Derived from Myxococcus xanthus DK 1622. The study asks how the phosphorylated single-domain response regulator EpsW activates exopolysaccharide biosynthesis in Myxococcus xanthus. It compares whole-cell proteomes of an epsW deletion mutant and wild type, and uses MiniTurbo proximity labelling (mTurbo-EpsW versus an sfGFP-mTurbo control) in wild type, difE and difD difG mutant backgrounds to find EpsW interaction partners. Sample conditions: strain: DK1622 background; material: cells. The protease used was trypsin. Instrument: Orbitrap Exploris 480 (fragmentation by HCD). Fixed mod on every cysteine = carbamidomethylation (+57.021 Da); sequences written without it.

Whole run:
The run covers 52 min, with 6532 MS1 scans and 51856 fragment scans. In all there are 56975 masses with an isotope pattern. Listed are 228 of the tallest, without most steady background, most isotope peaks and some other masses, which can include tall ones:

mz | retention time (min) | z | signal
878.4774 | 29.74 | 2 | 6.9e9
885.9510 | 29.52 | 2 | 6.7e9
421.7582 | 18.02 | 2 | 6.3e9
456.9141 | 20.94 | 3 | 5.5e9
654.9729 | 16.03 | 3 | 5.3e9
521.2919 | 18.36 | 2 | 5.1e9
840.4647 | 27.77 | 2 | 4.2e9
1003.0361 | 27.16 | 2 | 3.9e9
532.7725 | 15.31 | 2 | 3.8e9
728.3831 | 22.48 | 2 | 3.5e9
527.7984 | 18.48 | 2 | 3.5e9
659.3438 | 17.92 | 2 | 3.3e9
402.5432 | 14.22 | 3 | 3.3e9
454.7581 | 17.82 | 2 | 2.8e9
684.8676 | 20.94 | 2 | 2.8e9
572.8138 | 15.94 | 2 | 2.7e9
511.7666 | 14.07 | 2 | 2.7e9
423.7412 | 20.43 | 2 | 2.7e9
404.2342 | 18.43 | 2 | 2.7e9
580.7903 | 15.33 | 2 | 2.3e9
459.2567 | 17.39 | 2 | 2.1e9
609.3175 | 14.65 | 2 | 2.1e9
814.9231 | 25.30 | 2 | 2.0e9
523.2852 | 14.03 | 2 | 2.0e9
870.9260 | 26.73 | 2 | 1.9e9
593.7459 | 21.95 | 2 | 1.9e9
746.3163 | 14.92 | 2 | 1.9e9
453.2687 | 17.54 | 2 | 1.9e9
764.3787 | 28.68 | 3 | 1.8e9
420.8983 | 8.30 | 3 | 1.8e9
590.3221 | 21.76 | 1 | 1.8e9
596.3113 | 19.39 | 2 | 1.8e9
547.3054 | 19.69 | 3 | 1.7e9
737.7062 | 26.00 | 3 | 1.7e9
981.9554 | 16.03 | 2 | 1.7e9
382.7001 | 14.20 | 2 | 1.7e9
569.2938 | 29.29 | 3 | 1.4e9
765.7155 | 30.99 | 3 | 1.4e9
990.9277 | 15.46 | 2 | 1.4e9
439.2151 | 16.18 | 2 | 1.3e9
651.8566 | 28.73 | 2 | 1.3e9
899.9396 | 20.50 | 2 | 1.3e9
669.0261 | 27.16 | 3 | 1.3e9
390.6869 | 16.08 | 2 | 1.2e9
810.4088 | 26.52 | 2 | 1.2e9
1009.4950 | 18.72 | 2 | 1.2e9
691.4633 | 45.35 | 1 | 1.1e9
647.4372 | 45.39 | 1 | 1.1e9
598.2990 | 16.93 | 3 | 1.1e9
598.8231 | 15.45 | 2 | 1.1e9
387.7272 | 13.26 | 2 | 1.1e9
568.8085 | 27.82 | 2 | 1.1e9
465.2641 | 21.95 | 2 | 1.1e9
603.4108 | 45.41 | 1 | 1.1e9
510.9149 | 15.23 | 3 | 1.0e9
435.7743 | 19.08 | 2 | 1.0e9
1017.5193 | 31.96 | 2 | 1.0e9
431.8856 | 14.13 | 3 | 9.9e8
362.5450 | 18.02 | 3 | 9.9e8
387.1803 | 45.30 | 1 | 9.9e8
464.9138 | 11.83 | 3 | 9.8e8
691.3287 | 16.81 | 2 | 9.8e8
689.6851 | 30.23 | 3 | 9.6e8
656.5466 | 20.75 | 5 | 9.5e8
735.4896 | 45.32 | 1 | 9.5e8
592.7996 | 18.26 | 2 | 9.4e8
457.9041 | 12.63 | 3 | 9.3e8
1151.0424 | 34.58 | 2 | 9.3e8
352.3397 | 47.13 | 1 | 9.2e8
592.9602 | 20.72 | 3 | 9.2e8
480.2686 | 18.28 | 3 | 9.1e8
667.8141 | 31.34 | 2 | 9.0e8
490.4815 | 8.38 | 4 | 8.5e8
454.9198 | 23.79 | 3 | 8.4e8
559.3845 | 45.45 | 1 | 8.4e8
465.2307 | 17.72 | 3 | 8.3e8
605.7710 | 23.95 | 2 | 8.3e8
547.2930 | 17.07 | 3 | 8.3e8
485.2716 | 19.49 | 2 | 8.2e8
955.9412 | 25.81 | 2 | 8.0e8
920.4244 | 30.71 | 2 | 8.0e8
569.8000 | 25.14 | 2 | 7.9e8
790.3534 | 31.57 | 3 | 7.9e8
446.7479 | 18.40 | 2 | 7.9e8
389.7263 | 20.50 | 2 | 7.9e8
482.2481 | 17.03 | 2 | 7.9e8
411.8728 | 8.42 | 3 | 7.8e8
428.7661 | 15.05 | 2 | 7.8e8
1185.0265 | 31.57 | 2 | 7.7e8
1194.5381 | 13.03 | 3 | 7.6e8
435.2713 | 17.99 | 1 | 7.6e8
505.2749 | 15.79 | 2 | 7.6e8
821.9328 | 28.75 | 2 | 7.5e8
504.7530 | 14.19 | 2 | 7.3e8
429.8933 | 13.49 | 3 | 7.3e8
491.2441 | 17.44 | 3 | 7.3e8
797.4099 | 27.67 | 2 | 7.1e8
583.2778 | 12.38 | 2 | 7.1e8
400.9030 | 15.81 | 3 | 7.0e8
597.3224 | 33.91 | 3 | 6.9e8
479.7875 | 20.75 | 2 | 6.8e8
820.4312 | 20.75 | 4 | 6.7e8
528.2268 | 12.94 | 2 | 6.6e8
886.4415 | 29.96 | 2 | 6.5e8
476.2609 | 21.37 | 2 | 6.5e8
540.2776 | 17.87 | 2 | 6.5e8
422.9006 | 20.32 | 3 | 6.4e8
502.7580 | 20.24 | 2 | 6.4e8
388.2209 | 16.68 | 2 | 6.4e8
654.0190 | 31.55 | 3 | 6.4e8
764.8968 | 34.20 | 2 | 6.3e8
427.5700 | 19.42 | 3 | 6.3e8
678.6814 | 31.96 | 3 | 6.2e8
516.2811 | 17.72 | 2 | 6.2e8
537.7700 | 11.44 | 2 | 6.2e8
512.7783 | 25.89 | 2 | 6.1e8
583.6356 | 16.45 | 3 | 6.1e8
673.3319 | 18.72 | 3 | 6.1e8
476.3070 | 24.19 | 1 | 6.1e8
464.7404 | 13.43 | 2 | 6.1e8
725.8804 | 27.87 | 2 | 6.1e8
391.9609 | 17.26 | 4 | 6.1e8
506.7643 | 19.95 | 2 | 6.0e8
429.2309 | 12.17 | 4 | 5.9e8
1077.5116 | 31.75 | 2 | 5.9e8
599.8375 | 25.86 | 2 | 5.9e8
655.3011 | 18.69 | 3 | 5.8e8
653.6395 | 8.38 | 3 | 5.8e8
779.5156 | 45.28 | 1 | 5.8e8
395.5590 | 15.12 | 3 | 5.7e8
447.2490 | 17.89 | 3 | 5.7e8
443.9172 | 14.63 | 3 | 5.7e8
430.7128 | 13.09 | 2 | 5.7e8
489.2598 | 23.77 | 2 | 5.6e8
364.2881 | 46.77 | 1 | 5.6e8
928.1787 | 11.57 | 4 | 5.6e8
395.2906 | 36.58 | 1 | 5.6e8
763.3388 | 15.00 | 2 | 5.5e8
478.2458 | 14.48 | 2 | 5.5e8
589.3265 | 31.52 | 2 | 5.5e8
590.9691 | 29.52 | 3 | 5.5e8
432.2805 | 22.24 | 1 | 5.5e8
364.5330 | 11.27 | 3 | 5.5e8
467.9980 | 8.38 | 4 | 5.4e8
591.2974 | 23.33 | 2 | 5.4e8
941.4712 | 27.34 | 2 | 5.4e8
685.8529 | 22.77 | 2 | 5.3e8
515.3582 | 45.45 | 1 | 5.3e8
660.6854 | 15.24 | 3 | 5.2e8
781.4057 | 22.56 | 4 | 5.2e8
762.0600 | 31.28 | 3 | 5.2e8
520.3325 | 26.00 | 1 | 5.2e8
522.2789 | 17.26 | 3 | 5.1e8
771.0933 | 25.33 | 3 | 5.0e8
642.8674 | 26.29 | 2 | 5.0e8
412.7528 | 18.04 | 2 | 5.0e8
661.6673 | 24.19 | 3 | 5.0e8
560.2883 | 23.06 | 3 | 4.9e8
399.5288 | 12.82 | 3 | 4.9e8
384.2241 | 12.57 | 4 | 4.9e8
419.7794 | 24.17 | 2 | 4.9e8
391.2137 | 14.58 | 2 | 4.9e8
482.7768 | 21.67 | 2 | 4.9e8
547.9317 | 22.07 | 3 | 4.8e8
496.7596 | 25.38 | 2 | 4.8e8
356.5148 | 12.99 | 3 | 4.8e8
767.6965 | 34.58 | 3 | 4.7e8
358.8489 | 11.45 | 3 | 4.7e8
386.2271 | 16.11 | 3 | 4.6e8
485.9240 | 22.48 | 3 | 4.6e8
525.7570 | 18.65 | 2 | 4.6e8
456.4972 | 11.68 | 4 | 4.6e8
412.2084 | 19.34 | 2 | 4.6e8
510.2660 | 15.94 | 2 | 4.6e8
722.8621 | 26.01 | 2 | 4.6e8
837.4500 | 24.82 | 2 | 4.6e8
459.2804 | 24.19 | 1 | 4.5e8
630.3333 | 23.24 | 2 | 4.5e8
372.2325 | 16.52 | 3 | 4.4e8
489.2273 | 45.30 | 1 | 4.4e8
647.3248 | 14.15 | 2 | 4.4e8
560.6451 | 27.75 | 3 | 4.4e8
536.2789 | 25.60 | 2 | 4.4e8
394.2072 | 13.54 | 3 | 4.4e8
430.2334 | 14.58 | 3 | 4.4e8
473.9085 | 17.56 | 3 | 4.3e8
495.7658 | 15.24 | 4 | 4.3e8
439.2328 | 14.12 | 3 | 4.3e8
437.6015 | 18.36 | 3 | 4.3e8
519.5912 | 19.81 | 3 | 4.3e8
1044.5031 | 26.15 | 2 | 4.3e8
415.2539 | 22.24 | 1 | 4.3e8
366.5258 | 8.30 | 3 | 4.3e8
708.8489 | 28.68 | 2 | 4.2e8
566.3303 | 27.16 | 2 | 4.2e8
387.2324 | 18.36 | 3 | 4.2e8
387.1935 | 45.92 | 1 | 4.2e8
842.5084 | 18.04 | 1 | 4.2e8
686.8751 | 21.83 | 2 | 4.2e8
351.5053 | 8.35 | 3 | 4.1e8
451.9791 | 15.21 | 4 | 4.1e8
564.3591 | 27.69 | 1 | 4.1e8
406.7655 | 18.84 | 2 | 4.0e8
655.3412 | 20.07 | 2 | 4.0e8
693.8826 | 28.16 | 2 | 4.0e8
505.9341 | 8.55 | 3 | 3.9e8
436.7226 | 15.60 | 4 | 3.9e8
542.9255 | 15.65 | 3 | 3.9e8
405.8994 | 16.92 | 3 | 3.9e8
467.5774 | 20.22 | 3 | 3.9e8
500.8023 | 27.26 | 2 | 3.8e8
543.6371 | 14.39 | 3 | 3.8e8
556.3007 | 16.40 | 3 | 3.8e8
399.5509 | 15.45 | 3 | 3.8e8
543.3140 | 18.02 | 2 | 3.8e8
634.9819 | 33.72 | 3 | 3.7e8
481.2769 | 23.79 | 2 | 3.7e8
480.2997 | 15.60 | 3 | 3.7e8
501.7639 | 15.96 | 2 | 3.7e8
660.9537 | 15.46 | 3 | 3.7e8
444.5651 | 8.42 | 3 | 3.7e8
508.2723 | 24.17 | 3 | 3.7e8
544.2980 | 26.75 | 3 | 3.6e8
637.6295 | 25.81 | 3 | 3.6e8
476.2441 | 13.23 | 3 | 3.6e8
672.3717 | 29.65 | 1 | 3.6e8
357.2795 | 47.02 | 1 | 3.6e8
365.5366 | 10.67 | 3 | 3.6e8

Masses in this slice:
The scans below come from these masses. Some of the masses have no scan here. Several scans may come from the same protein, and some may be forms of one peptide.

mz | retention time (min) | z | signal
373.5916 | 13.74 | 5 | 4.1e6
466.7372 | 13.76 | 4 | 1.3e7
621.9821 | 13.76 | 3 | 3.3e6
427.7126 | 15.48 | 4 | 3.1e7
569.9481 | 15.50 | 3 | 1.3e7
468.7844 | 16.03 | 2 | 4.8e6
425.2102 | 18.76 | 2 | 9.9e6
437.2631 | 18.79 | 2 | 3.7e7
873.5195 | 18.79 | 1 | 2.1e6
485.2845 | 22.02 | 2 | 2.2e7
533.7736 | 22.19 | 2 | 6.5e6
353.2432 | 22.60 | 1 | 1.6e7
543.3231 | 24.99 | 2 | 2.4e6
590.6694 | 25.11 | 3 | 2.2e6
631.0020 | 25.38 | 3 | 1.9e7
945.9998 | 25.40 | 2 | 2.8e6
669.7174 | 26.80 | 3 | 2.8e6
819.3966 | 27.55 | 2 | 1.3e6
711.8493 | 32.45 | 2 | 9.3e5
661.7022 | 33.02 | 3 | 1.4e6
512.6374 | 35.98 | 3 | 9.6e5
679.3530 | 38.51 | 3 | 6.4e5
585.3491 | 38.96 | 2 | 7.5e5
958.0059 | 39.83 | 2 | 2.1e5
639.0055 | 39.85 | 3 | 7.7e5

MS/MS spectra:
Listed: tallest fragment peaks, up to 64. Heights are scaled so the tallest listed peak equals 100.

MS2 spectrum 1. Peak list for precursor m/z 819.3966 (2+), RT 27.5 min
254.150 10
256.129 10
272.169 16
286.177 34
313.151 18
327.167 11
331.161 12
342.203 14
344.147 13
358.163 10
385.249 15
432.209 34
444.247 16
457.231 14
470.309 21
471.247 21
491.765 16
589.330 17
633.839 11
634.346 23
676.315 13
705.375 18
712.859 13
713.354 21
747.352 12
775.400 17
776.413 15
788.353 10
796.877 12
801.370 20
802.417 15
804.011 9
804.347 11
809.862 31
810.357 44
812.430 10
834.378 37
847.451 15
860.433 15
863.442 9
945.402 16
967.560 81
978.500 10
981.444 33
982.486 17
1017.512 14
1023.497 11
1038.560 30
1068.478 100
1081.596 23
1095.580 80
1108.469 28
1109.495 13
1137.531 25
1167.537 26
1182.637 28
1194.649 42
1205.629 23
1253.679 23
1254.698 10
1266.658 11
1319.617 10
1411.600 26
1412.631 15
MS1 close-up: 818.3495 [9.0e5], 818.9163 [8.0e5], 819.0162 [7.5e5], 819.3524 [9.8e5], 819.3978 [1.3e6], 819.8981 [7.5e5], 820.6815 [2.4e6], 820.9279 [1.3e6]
Ion assignments: y2 = 272.169, y6 = 676.315, y7 = 747.352, y8 = 834.378, y9 = 981.444, y10 = 1068.478, y11 = 1167.537, y13 = 1411.600, b3 = 342.203, b4 = 471.247, internal DEV = 344.147, internal LDE = 358.163, internal LDEV = 457.231
Putative peptide: LLDEVSFSASEMGPR
Confidence: 99%

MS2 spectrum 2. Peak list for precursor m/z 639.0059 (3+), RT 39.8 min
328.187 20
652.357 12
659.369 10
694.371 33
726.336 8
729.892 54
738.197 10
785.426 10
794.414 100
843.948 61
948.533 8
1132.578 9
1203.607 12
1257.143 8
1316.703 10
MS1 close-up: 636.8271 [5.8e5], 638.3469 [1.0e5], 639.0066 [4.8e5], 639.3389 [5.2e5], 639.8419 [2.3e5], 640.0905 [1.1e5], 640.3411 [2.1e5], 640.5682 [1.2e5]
Ion assignments: y9 = 1132.578, y10 = 1203.607, y11 = 1316.703, y12(2+) = 694.371, y13(2+) = 729.892, y14(2+) = 794.414, y15(2+) = 843.948, b3 = 328.187
Putative peptide: DLVEAAIALVREEETEK
Confidence: 90%

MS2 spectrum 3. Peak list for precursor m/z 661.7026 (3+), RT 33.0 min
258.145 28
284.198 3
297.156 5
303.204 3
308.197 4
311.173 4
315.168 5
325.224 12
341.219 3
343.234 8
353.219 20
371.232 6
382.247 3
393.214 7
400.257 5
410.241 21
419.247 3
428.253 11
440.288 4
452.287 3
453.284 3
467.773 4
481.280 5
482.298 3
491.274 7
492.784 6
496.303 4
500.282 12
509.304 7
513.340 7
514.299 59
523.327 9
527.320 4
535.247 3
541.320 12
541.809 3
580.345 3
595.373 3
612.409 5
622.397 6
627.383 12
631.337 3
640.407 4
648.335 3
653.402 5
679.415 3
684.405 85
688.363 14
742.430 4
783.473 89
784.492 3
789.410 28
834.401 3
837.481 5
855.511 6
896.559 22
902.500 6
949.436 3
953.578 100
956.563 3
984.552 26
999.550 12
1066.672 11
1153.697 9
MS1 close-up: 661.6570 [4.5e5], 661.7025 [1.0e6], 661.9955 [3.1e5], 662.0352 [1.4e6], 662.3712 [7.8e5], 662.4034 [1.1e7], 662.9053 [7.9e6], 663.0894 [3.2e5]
Ion assignments: y5 = 631.337, y6 = 688.363, y7 = 789.410, y8 = 902.500, y9 = 999.550, y9(2+) = 500.282, b6 = 742.430, b7 = 855.511, b7(2+) = 428.253, b8 = 984.552, b8(2+) = 492.784, y9-H2O(2+) = 491.274, b4-H2O = 496.303, b5-H2O = 595.373, b7-H2O(2+) = 419.247, a8 = 956.563
Putative peptide: FPIRVELEPLTGEDLVR
Confidence: 90%
Another precursor seems to contribute: GLSIGIVGLPNVGK [z=2] - b3 = 258.145, y3 = 303.204, b4 = 371.232, y5 = 514.299, y6 = 627.383, b7 = 640.407, y7 = 684.405, y8 = 783.473, y9 = 896.559, y10 = 953.578, y11 = 1066.672, y12 = 1153.697

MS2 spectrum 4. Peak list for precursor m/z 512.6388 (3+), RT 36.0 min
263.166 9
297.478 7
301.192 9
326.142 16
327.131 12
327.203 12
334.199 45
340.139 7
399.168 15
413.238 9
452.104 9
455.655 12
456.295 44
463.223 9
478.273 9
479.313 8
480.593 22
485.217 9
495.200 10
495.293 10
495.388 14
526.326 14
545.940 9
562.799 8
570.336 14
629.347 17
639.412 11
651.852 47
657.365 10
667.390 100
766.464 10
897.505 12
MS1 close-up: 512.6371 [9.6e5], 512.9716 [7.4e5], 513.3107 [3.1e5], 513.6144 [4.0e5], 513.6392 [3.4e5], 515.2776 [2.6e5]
Ion assignments: y4 = 456.295, y5 = 570.336, y6 = 667.390, y6(2+) = 334.199, y7 = 766.464, y8 = 897.505, b6 = 639.412, internal ALEV = 413.238
Putative peptide: ILALEVMVPNPAIR
Confidence: 90%

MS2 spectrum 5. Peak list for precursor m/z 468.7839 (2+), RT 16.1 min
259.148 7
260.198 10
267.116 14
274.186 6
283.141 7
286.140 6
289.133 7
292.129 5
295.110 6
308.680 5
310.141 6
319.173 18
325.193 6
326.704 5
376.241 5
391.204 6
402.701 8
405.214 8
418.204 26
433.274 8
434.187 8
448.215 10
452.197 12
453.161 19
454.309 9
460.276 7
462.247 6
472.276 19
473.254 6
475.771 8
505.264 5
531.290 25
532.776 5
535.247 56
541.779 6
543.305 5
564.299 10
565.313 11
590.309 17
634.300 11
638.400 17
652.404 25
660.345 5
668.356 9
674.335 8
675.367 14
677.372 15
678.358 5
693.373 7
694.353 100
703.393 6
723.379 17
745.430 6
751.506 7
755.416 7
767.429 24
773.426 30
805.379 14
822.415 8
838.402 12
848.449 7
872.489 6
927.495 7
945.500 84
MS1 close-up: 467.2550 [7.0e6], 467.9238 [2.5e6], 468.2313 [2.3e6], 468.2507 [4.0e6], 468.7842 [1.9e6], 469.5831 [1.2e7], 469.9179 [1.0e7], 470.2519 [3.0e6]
Ion assignments: y2 = 260.198, y5 = 638.400, y6(2+) = 376.241, y7(2+) = 433.274, b5 = 564.299, b6 = 677.372, b6-NH3 = 660.345, b7-NH3 = 773.426, prec-NH3(2+) = 460.276
Putative peptide: ANLHQLLK
Confidence: 75%
Alternative assignments: something else [25%]

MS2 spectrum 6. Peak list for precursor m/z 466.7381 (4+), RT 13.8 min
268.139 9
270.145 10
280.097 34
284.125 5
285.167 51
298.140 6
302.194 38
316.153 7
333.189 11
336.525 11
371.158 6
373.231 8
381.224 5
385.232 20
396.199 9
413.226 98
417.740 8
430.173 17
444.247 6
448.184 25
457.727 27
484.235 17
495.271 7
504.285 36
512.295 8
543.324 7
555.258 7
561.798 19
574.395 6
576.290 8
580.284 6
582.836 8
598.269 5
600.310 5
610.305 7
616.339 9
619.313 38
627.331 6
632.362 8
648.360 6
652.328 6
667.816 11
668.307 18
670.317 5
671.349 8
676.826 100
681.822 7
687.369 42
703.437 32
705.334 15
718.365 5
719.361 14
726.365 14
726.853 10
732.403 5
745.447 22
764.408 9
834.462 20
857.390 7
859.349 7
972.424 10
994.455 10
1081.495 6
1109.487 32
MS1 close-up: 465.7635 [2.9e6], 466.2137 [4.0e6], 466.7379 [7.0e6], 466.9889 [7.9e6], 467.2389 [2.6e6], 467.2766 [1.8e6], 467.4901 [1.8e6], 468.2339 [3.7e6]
Ion assignments: y3 = 381.224, y8(2+) = 504.285, y8(3+) = 336.525, y9(2+) = 561.798, y10(2+) = 619.313, y11(2+) = 676.826, y12(2+) = 726.365, b2 = 285.167, b3 = 413.226, b4 = 512.295, y11-H2O(2+) = 667.816, y11-NH3(2+) = 668.307, b2-NH3 = 268.139, b3-NH3 = 396.199, b4-NH3 = 495.271, a3 = 385.232
Putative peptide: RQQVDDDLRDEIHPK
Confidence: 99%

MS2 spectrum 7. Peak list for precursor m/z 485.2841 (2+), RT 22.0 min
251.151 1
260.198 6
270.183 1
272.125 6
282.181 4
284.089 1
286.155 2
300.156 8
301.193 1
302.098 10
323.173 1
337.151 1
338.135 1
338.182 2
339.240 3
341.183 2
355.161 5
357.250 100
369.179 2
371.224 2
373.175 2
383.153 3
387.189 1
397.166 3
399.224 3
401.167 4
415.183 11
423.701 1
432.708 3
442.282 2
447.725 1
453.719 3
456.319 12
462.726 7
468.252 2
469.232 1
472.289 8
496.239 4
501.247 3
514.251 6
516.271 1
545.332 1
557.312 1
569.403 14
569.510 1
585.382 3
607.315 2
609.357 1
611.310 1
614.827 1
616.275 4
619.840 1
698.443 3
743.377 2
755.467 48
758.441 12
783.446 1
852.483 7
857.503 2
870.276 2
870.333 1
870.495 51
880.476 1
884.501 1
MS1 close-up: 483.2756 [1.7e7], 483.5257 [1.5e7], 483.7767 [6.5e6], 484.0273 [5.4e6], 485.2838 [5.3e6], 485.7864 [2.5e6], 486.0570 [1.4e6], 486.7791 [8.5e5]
Ion assignments: y2 = 260.198, y3 = 357.250, y4 = 456.319, y5 = 569.403, y6 = 698.443, y7 = 755.467, y8 = 870.495, b3 = 272.125, b4 = 401.167, b5 = 514.251, y3-H2O = 339.240, y8-H2O = 852.483, b4-H2O = 383.153, b5-H2O = 496.239, a4 = 373.175, internal DGE-H2O = 284.089, internal GEL = 300.156, internal DGE = 302.098, internal GELV = 399.224, internal DGEL = 415.183
Putative peptide: VDGELVPLK
Confidence: 99%

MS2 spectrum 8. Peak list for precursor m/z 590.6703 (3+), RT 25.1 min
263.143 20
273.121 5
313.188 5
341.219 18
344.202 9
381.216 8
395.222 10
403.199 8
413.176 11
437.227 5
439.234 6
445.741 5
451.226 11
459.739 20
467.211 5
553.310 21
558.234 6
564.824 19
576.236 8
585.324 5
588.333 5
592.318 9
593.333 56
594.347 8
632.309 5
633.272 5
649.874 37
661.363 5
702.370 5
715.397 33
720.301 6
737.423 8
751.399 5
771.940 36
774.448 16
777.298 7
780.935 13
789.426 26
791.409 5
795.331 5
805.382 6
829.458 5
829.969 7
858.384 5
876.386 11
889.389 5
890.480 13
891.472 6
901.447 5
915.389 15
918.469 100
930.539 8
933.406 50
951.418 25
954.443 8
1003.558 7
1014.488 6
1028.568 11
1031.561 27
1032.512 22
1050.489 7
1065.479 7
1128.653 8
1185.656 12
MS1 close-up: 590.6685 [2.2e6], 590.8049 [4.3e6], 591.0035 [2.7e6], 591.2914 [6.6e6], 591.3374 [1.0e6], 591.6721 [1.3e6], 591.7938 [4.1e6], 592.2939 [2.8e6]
Ion assignments: y7 = 774.448, y9 = 930.539, y11(2+) = 564.824, y12 = 1185.656, y12(2+) = 593.333, y13(2+) = 649.874, y14(2+) = 715.397, y15(2+) = 771.940, b3 = 341.219
Putative peptide: NIIMIGPTGVGKTEIAR
Confidence: 75%
Alternative assignments: NILMIGPTGVGKTEIAR [15%]

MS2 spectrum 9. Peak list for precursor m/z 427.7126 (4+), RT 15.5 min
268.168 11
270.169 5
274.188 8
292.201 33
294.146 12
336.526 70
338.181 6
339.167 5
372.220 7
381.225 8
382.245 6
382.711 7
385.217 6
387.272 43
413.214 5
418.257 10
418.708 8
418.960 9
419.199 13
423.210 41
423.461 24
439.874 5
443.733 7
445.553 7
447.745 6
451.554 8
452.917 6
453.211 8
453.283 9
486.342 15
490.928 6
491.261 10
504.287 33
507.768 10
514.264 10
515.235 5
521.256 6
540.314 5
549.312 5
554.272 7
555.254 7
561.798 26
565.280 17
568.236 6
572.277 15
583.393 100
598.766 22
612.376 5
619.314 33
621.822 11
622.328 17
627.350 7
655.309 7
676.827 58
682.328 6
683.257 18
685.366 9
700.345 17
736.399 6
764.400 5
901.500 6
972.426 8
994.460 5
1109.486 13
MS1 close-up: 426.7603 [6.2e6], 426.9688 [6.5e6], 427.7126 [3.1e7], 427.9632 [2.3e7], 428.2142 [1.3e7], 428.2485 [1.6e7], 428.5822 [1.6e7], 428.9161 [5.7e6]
Against scan 6, the neutral mass is about 156.10 Da lighter. Shared peaks include scan 6's y3, y8(2+), y8(3+), y9(2+), y10(2+) and y11(2+).
Ion assignments: y3 = 381.225, y7(2+) = 447.745, y8(2+) = 504.287, y8(3+) = 336.526, y9(2+) = 561.798, y10(2+) = 619.314, y10(3+) = 413.214, y11(2+) = 676.827, y11(3+) = 451.554, b3-H2O = 338.181, b3-NH3 = 339.167, b4-H2O = 453.211, b5-H2O = 568.236, b10-H2O(2+) = 598.766, b11-H2O(2+) = 655.309, prec-H2O(4+) = 423.210, prec-NH3(4+) = 423.461, internal DLR = 385.217, internal LRDE = 514.264
Putative peptide: QQVDDDLRDEIHPK
Confidence: 99%
Another precursor seems to contribute: GKPVASCPVLVR [z=3] - y2 = 274.188, b4 = 382.245, y3 = 387.272, b5 = 453.283, y4 = 486.342, b6 = 540.314, y5 = 583.393, b7 = 700.345, y8 = 901.500

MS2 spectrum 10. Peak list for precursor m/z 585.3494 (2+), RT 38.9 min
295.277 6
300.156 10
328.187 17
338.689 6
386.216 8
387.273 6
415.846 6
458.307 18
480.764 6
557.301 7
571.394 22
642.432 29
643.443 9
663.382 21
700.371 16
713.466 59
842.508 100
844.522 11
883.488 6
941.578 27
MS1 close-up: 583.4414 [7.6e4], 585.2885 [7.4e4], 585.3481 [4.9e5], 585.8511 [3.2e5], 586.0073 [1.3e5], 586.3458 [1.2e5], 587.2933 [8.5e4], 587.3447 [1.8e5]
Compared with scan 2, the neutral mass is about 745.31 Da lighter. The peaks in common include that scan's b3. Moved by the same mass: that scan's y9 to 387.273 (y3 here), y10 to 458.307 (y4 here), y11 to 571.394 (y5 here).
Ion assignments: y3 = 387.273, y4 = 458.307, y5 = 571.394, y6 = 642.432, y7 = 713.466, y8 = 842.508, y9 = 941.578, b3 = 328.187, internal VEA = 300.156
Putative peptide: DLVEAAIALVR
Confidence: 99%

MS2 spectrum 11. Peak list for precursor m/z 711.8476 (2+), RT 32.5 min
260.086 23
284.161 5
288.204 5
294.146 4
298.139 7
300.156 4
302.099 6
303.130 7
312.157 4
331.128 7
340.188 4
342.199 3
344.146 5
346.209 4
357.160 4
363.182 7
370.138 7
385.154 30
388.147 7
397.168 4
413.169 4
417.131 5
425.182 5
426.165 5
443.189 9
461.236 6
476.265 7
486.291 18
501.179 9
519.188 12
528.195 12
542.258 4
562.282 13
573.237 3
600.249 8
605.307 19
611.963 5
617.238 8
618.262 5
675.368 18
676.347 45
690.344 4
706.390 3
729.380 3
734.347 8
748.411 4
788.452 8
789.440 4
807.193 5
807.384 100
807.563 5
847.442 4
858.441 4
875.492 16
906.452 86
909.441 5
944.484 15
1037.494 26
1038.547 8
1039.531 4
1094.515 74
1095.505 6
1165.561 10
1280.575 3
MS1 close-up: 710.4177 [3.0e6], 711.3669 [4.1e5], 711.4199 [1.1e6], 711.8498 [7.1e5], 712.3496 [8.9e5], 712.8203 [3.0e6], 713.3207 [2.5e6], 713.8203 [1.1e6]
Ion assignments: y3 = 346.209, y4 = 461.236, y5 = 562.282, y6 = 675.368, y7 = 788.452, y8 = 875.492, y9 = 1038.547, b3 = 385.154, b5-H2O = 617.238, a3 = 357.160
Putative peptide: (-17.03)-QLCYSILTDAQK
Confidence: 99%
Another precursor seems to contribute: GSDAGMVMAELMGR [z=2] - b3 = 260.086, b4 = 331.128, y3 = 363.182, b5 = 388.147, y4 = 476.265, b6 = 519.188, y5 = 605.307, y6 = 676.347, y7 = 807.384, y8 = 906.452, y9 = 1037.494, y10 = 1094.515, y11 = 1165.561, y12 = 1280.575

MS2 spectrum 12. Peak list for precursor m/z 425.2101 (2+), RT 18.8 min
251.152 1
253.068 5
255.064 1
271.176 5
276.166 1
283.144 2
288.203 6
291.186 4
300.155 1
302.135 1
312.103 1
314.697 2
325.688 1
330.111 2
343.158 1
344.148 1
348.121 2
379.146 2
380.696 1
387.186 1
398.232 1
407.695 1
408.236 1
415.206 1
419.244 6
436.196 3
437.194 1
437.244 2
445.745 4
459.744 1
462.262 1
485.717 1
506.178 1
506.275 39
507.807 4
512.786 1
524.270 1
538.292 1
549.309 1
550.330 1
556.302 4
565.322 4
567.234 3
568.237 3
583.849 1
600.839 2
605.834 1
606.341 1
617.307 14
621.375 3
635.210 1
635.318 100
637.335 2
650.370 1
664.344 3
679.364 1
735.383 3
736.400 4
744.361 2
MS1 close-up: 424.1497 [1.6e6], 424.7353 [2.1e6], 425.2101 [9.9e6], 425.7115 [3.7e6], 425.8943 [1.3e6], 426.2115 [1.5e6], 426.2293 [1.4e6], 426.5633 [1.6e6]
Ion assignments: y2 = 288.203, y3 = 419.244, y4 = 506.275, y5 = 635.318, b3 = 344.148, y2-NH3 = 271.176, y5-H2O = 617.307, internal ESM-H2O = 330.111, internal ESM = 348.121
Putative peptide: DVESMIR
Confidence: 99%

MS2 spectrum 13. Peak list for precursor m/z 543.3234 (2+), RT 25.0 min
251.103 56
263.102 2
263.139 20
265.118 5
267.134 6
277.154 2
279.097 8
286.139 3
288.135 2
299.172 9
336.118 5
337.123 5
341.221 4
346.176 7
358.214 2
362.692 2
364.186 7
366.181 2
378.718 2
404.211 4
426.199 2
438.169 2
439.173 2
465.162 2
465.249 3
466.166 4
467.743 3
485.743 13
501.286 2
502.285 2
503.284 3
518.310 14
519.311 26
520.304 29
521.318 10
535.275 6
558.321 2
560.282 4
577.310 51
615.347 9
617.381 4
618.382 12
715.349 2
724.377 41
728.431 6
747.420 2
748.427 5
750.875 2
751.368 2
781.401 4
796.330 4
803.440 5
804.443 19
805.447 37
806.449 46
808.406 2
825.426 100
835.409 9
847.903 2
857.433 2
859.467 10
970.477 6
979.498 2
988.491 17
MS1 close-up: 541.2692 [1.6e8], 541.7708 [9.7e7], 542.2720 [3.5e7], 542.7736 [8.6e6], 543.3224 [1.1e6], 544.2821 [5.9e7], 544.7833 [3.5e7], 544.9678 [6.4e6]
Ion assignments: y6 = 558.321, y7 = 615.347, y8 = 728.431, y9 = 859.467, b3 = 358.214, y7-H2O(2+) = 299.172
Putative peptide: IIMIGPTGVGK
Confidence: 30%
Alternative assignments: ILMIGPTGVGK [15%]; something else [55%]

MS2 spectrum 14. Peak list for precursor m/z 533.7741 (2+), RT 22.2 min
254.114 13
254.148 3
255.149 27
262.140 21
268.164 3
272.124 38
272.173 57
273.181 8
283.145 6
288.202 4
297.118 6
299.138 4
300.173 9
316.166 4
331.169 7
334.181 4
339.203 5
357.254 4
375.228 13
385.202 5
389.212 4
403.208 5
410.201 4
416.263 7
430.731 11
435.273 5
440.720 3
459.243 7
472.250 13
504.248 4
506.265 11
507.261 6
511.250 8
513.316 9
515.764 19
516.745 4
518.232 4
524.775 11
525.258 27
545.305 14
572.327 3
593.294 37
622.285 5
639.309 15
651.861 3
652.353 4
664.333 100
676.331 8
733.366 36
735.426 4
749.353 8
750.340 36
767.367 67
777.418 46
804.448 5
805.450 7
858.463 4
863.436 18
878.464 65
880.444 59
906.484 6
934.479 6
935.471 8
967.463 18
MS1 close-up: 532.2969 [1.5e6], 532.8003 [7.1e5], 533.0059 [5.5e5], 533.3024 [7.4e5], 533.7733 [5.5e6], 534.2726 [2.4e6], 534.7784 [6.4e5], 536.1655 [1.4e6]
Ion assignments: y2 = 262.140, y3 = 375.228, y4 = 506.265, y5 = 593.294, y6 = 664.333, y7 = 777.418, y7(2+) = 389.212, y8 = 878.464, y8-H2O(2+) = 430.731, b3-H2O = 272.124, prec-H2O(2+) = 524.775, prec-NH3(2+) = 525.258
Putative peptide: STTLASMIDK
Confidence: 98%

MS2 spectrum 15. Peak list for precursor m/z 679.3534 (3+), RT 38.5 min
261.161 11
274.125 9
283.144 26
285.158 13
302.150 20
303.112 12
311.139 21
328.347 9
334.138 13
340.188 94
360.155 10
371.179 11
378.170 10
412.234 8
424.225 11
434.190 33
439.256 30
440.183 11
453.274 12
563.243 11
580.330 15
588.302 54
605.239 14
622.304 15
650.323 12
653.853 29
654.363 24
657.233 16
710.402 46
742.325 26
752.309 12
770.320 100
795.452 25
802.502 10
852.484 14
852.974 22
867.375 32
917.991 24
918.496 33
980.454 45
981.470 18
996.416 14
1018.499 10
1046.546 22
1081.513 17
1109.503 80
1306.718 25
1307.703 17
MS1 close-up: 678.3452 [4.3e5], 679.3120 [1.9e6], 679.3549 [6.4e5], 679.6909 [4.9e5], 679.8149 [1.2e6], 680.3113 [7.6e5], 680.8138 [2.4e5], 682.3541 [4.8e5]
Ion assignments: y7 = 802.502, y9 = 1046.546, y10(2+) = 580.330, y11 = 1306.718, y11(2+) = 653.853, y12(2+) = 710.402, y14(2+) = 795.452, y15(2+) = 852.974, y16(2+) = 918.496
Putative peptide: AEMN(+0.98)GIIFIDEIDKIASR
Confidence: 65%
Alternative assignments: AEMNGIIFIDEIDKIASR picked at isotope +1 [20%]; something else [15%]

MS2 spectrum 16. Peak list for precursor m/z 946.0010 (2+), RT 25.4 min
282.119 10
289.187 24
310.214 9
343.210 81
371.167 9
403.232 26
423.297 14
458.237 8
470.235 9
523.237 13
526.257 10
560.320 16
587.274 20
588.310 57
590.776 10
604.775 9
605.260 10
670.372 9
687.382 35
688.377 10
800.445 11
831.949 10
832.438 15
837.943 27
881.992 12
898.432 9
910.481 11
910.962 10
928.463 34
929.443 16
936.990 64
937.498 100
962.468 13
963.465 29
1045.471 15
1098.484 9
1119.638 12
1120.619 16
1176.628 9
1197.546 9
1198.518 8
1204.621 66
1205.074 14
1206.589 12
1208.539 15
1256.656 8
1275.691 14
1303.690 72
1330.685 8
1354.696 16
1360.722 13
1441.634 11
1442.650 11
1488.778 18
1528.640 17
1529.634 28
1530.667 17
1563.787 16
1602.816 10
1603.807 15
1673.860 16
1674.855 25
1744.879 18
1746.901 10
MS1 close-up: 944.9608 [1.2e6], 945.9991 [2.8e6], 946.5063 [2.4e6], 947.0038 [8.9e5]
Ion assignments: y3 = 289.187, y4 = 403.232, y6 = 588.310, y7 = 687.382, y10 = 1119.638, y10(2+) = 560.320, y14 = 1563.787, y15(2+) = 831.949, b8 = 928.463, b10 = 1204.621, b11 = 1303.690, b12 = 1360.722, b13 = 1488.778, b14 = 1602.816, b15 = 1673.860, b16 = 1744.879, b5-H2O = 526.257, b8-H2O = 910.481, a10 = 1176.628, a11 = 1275.691, prec-H2O(2+) = 936.990, prec-NH3(2+) = 937.498, internal GQNA = 371.167, b14 iso1 = 1603.807, b15 iso1 = 1674.855
Putative peptide: EVVSELDRYIVGQNAAK
Confidence: 99%

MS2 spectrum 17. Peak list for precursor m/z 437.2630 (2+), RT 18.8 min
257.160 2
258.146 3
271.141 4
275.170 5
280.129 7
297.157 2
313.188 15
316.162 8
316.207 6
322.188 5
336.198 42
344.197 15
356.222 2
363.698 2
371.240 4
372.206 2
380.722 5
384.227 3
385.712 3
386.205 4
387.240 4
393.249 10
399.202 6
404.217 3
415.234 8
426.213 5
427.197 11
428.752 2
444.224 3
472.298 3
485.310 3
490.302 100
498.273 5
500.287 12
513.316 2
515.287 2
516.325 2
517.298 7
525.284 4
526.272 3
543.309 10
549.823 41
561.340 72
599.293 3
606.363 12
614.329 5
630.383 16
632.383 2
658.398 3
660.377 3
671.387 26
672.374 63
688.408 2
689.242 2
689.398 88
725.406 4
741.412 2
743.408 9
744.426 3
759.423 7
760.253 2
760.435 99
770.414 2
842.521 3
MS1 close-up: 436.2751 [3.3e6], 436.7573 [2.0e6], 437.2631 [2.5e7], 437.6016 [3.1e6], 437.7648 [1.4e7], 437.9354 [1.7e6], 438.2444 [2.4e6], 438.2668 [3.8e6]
Ion assignments: y3 = 393.249, y4 = 490.302, y5 = 561.340, y6 = 689.398, y7 = 760.435, y7(2+) = 380.722, b3 = 313.188, b4 = 384.227, y6-NH3 = 672.374, y7-NH3 = 743.408, y7-NH3(2+) = 372.206, prec-NH3(2+) = 428.752, internal AQA = 271.141, internal QAP = 297.157, internal PFV = 344.197, internal APFV = 415.234, internal QAPF = 444.224
Putative peptide: LAQAPFVK
Confidence: 99%

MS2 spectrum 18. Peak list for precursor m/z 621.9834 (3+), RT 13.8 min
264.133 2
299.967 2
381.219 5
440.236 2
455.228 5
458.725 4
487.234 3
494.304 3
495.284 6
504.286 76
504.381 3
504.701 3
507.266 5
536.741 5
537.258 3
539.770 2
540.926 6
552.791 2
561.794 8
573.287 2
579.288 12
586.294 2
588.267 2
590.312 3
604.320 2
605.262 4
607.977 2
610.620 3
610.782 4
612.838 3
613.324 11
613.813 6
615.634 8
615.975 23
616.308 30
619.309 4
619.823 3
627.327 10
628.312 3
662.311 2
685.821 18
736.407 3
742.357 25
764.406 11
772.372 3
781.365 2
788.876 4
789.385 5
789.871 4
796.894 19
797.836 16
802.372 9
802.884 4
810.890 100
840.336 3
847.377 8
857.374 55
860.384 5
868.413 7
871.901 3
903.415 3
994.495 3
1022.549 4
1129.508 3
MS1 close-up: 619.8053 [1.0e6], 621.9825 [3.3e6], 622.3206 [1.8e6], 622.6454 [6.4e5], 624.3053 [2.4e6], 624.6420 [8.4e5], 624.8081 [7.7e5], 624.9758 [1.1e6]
The same neutral mass as scan 6, in a different charge state and at about the same time. The peaks in common include scan 6's y3, y8(2+), y9(2+) and y10(2+).
Ion assignments: y3 = 381.219, y4 = 494.304, y8(2+) = 504.286, y9(2+) = 561.794, y10(2+) = 619.309, b5 = 627.327, b6 = 742.357, b7 = 857.374, b11(2+) = 685.821, b13(2+) = 810.890, y8-H2O(2+) = 495.284, y9-H2O(2+) = 552.791, b7-NH3 = 840.336, b13-NH3(2+) = 802.372, prec-H2O(3+) = 615.975, prec-NH3(3+) = 616.308
Putative peptide: RQQVDDDLRDEIHPK
Confidence: 90%

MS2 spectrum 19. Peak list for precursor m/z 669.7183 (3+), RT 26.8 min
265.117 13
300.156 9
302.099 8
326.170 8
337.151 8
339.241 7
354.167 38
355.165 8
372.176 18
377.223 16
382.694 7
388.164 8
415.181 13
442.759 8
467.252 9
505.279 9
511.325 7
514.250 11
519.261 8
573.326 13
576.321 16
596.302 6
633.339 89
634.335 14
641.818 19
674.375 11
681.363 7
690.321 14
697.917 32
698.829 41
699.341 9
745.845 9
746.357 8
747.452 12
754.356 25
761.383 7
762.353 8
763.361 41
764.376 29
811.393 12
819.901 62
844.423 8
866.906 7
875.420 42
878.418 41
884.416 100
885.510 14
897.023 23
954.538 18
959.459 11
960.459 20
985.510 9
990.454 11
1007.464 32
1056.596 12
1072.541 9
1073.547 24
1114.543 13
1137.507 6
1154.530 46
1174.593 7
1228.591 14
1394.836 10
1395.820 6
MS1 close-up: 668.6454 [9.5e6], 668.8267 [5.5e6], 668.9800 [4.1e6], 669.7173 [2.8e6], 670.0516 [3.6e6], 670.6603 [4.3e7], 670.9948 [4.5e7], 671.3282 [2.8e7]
Ion assignments: y5 = 573.326, y6 = 674.375, y8(2+) = 442.759, y10 = 1056.596, y13 = 1394.836, y13(2+) = 697.917, y14(2+) = 747.452, y17(2+) = 897.023, y18(2+) = 954.538, b5 = 514.250
Putative peptide: VDGELVPLKTAPLTPVETK
Confidence: 90%
Another precursor seems to contribute: EIELENKFENMGAQMVK [z=3] - b3 = 372.176, y3 = 377.223, y4 = 505.279, y5 = 576.321, y6 = 633.339, y7 = 764.376, y8 = 878.418, y9 = 1007.464, y10 = 1154.530

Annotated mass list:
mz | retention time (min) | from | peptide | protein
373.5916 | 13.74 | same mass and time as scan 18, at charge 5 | RQQVDDDLRDEIHPK | hslU
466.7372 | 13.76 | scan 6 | RQQVDDDLRDEIHPK | hslU
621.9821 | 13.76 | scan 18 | RQQVDDDLRDEIHPK | hslU
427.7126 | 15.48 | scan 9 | QQVDDDLRDEIHPK | hslU
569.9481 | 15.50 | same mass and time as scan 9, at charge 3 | QQVDDDLRDEIHPK | hslU
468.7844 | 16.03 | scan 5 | ANLHQLLK (uncertain) | pilT, if the peptide is right
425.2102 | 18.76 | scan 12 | DVESMIR | hslU
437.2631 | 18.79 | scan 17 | LAQAPFVK | hslU
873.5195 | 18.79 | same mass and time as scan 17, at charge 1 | LAQAPFVK | hslU
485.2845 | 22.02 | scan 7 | VDGELVPLK | pilT
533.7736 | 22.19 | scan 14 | STTLASMIDK | pilT
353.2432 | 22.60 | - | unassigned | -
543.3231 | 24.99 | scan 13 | IIMIGPTGVGK (only a guess) | hslU, if the peptide is right
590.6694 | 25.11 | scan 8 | NIIMIGPTGVGKTEIAR (I or L uncertain) | hslU
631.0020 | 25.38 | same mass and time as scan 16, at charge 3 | EVVSELDRYIVGQNAAK | hslU
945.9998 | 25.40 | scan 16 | EVVSELDRYIVGQNAAK | hslU
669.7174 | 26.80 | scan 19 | VDGELVPLKTAPLTPVETK | pilT
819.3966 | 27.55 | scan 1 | LLDEVSFSASEMGPR | hslU
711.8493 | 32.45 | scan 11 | (-17.03)-QLCYSILTDAQK | pilT
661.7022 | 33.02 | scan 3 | FPIRVELEPLTGEDLVR | hslU
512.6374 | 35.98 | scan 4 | ILALEVMVPNPAIR | pilT
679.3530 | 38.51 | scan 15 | AEMN(+0.98)GIIFIDEIDKIASR (uncertain) | hslU
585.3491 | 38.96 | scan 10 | DLVEAAIALVR | hslU
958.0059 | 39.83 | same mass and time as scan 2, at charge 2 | DLVEAAIALVREEETEK | hslU
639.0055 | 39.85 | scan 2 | DLVEAAIALVREEETEK | hslU

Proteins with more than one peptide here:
- Scans 1, 2, 3, 6, 8, 9, 10, 12, 15, 16, 17 and 18: 11 peptides of ATP-dependent protease ATPase subunit HslU (hslU, Q1D801). These scans cover residues 8-24, 37-68, 73-80, 95-118, 260-277, 342-358 and 418-432 of its 459 residues. Scan 13 may belong here too.
- Scans 4, 7, 11, 14 and 19: 5 peptides of PilT (pilT, Q6LE25). These scans cover residues 31-61, 138-147 and 279-292 of its 372 residues. Scan 5 may belong here too.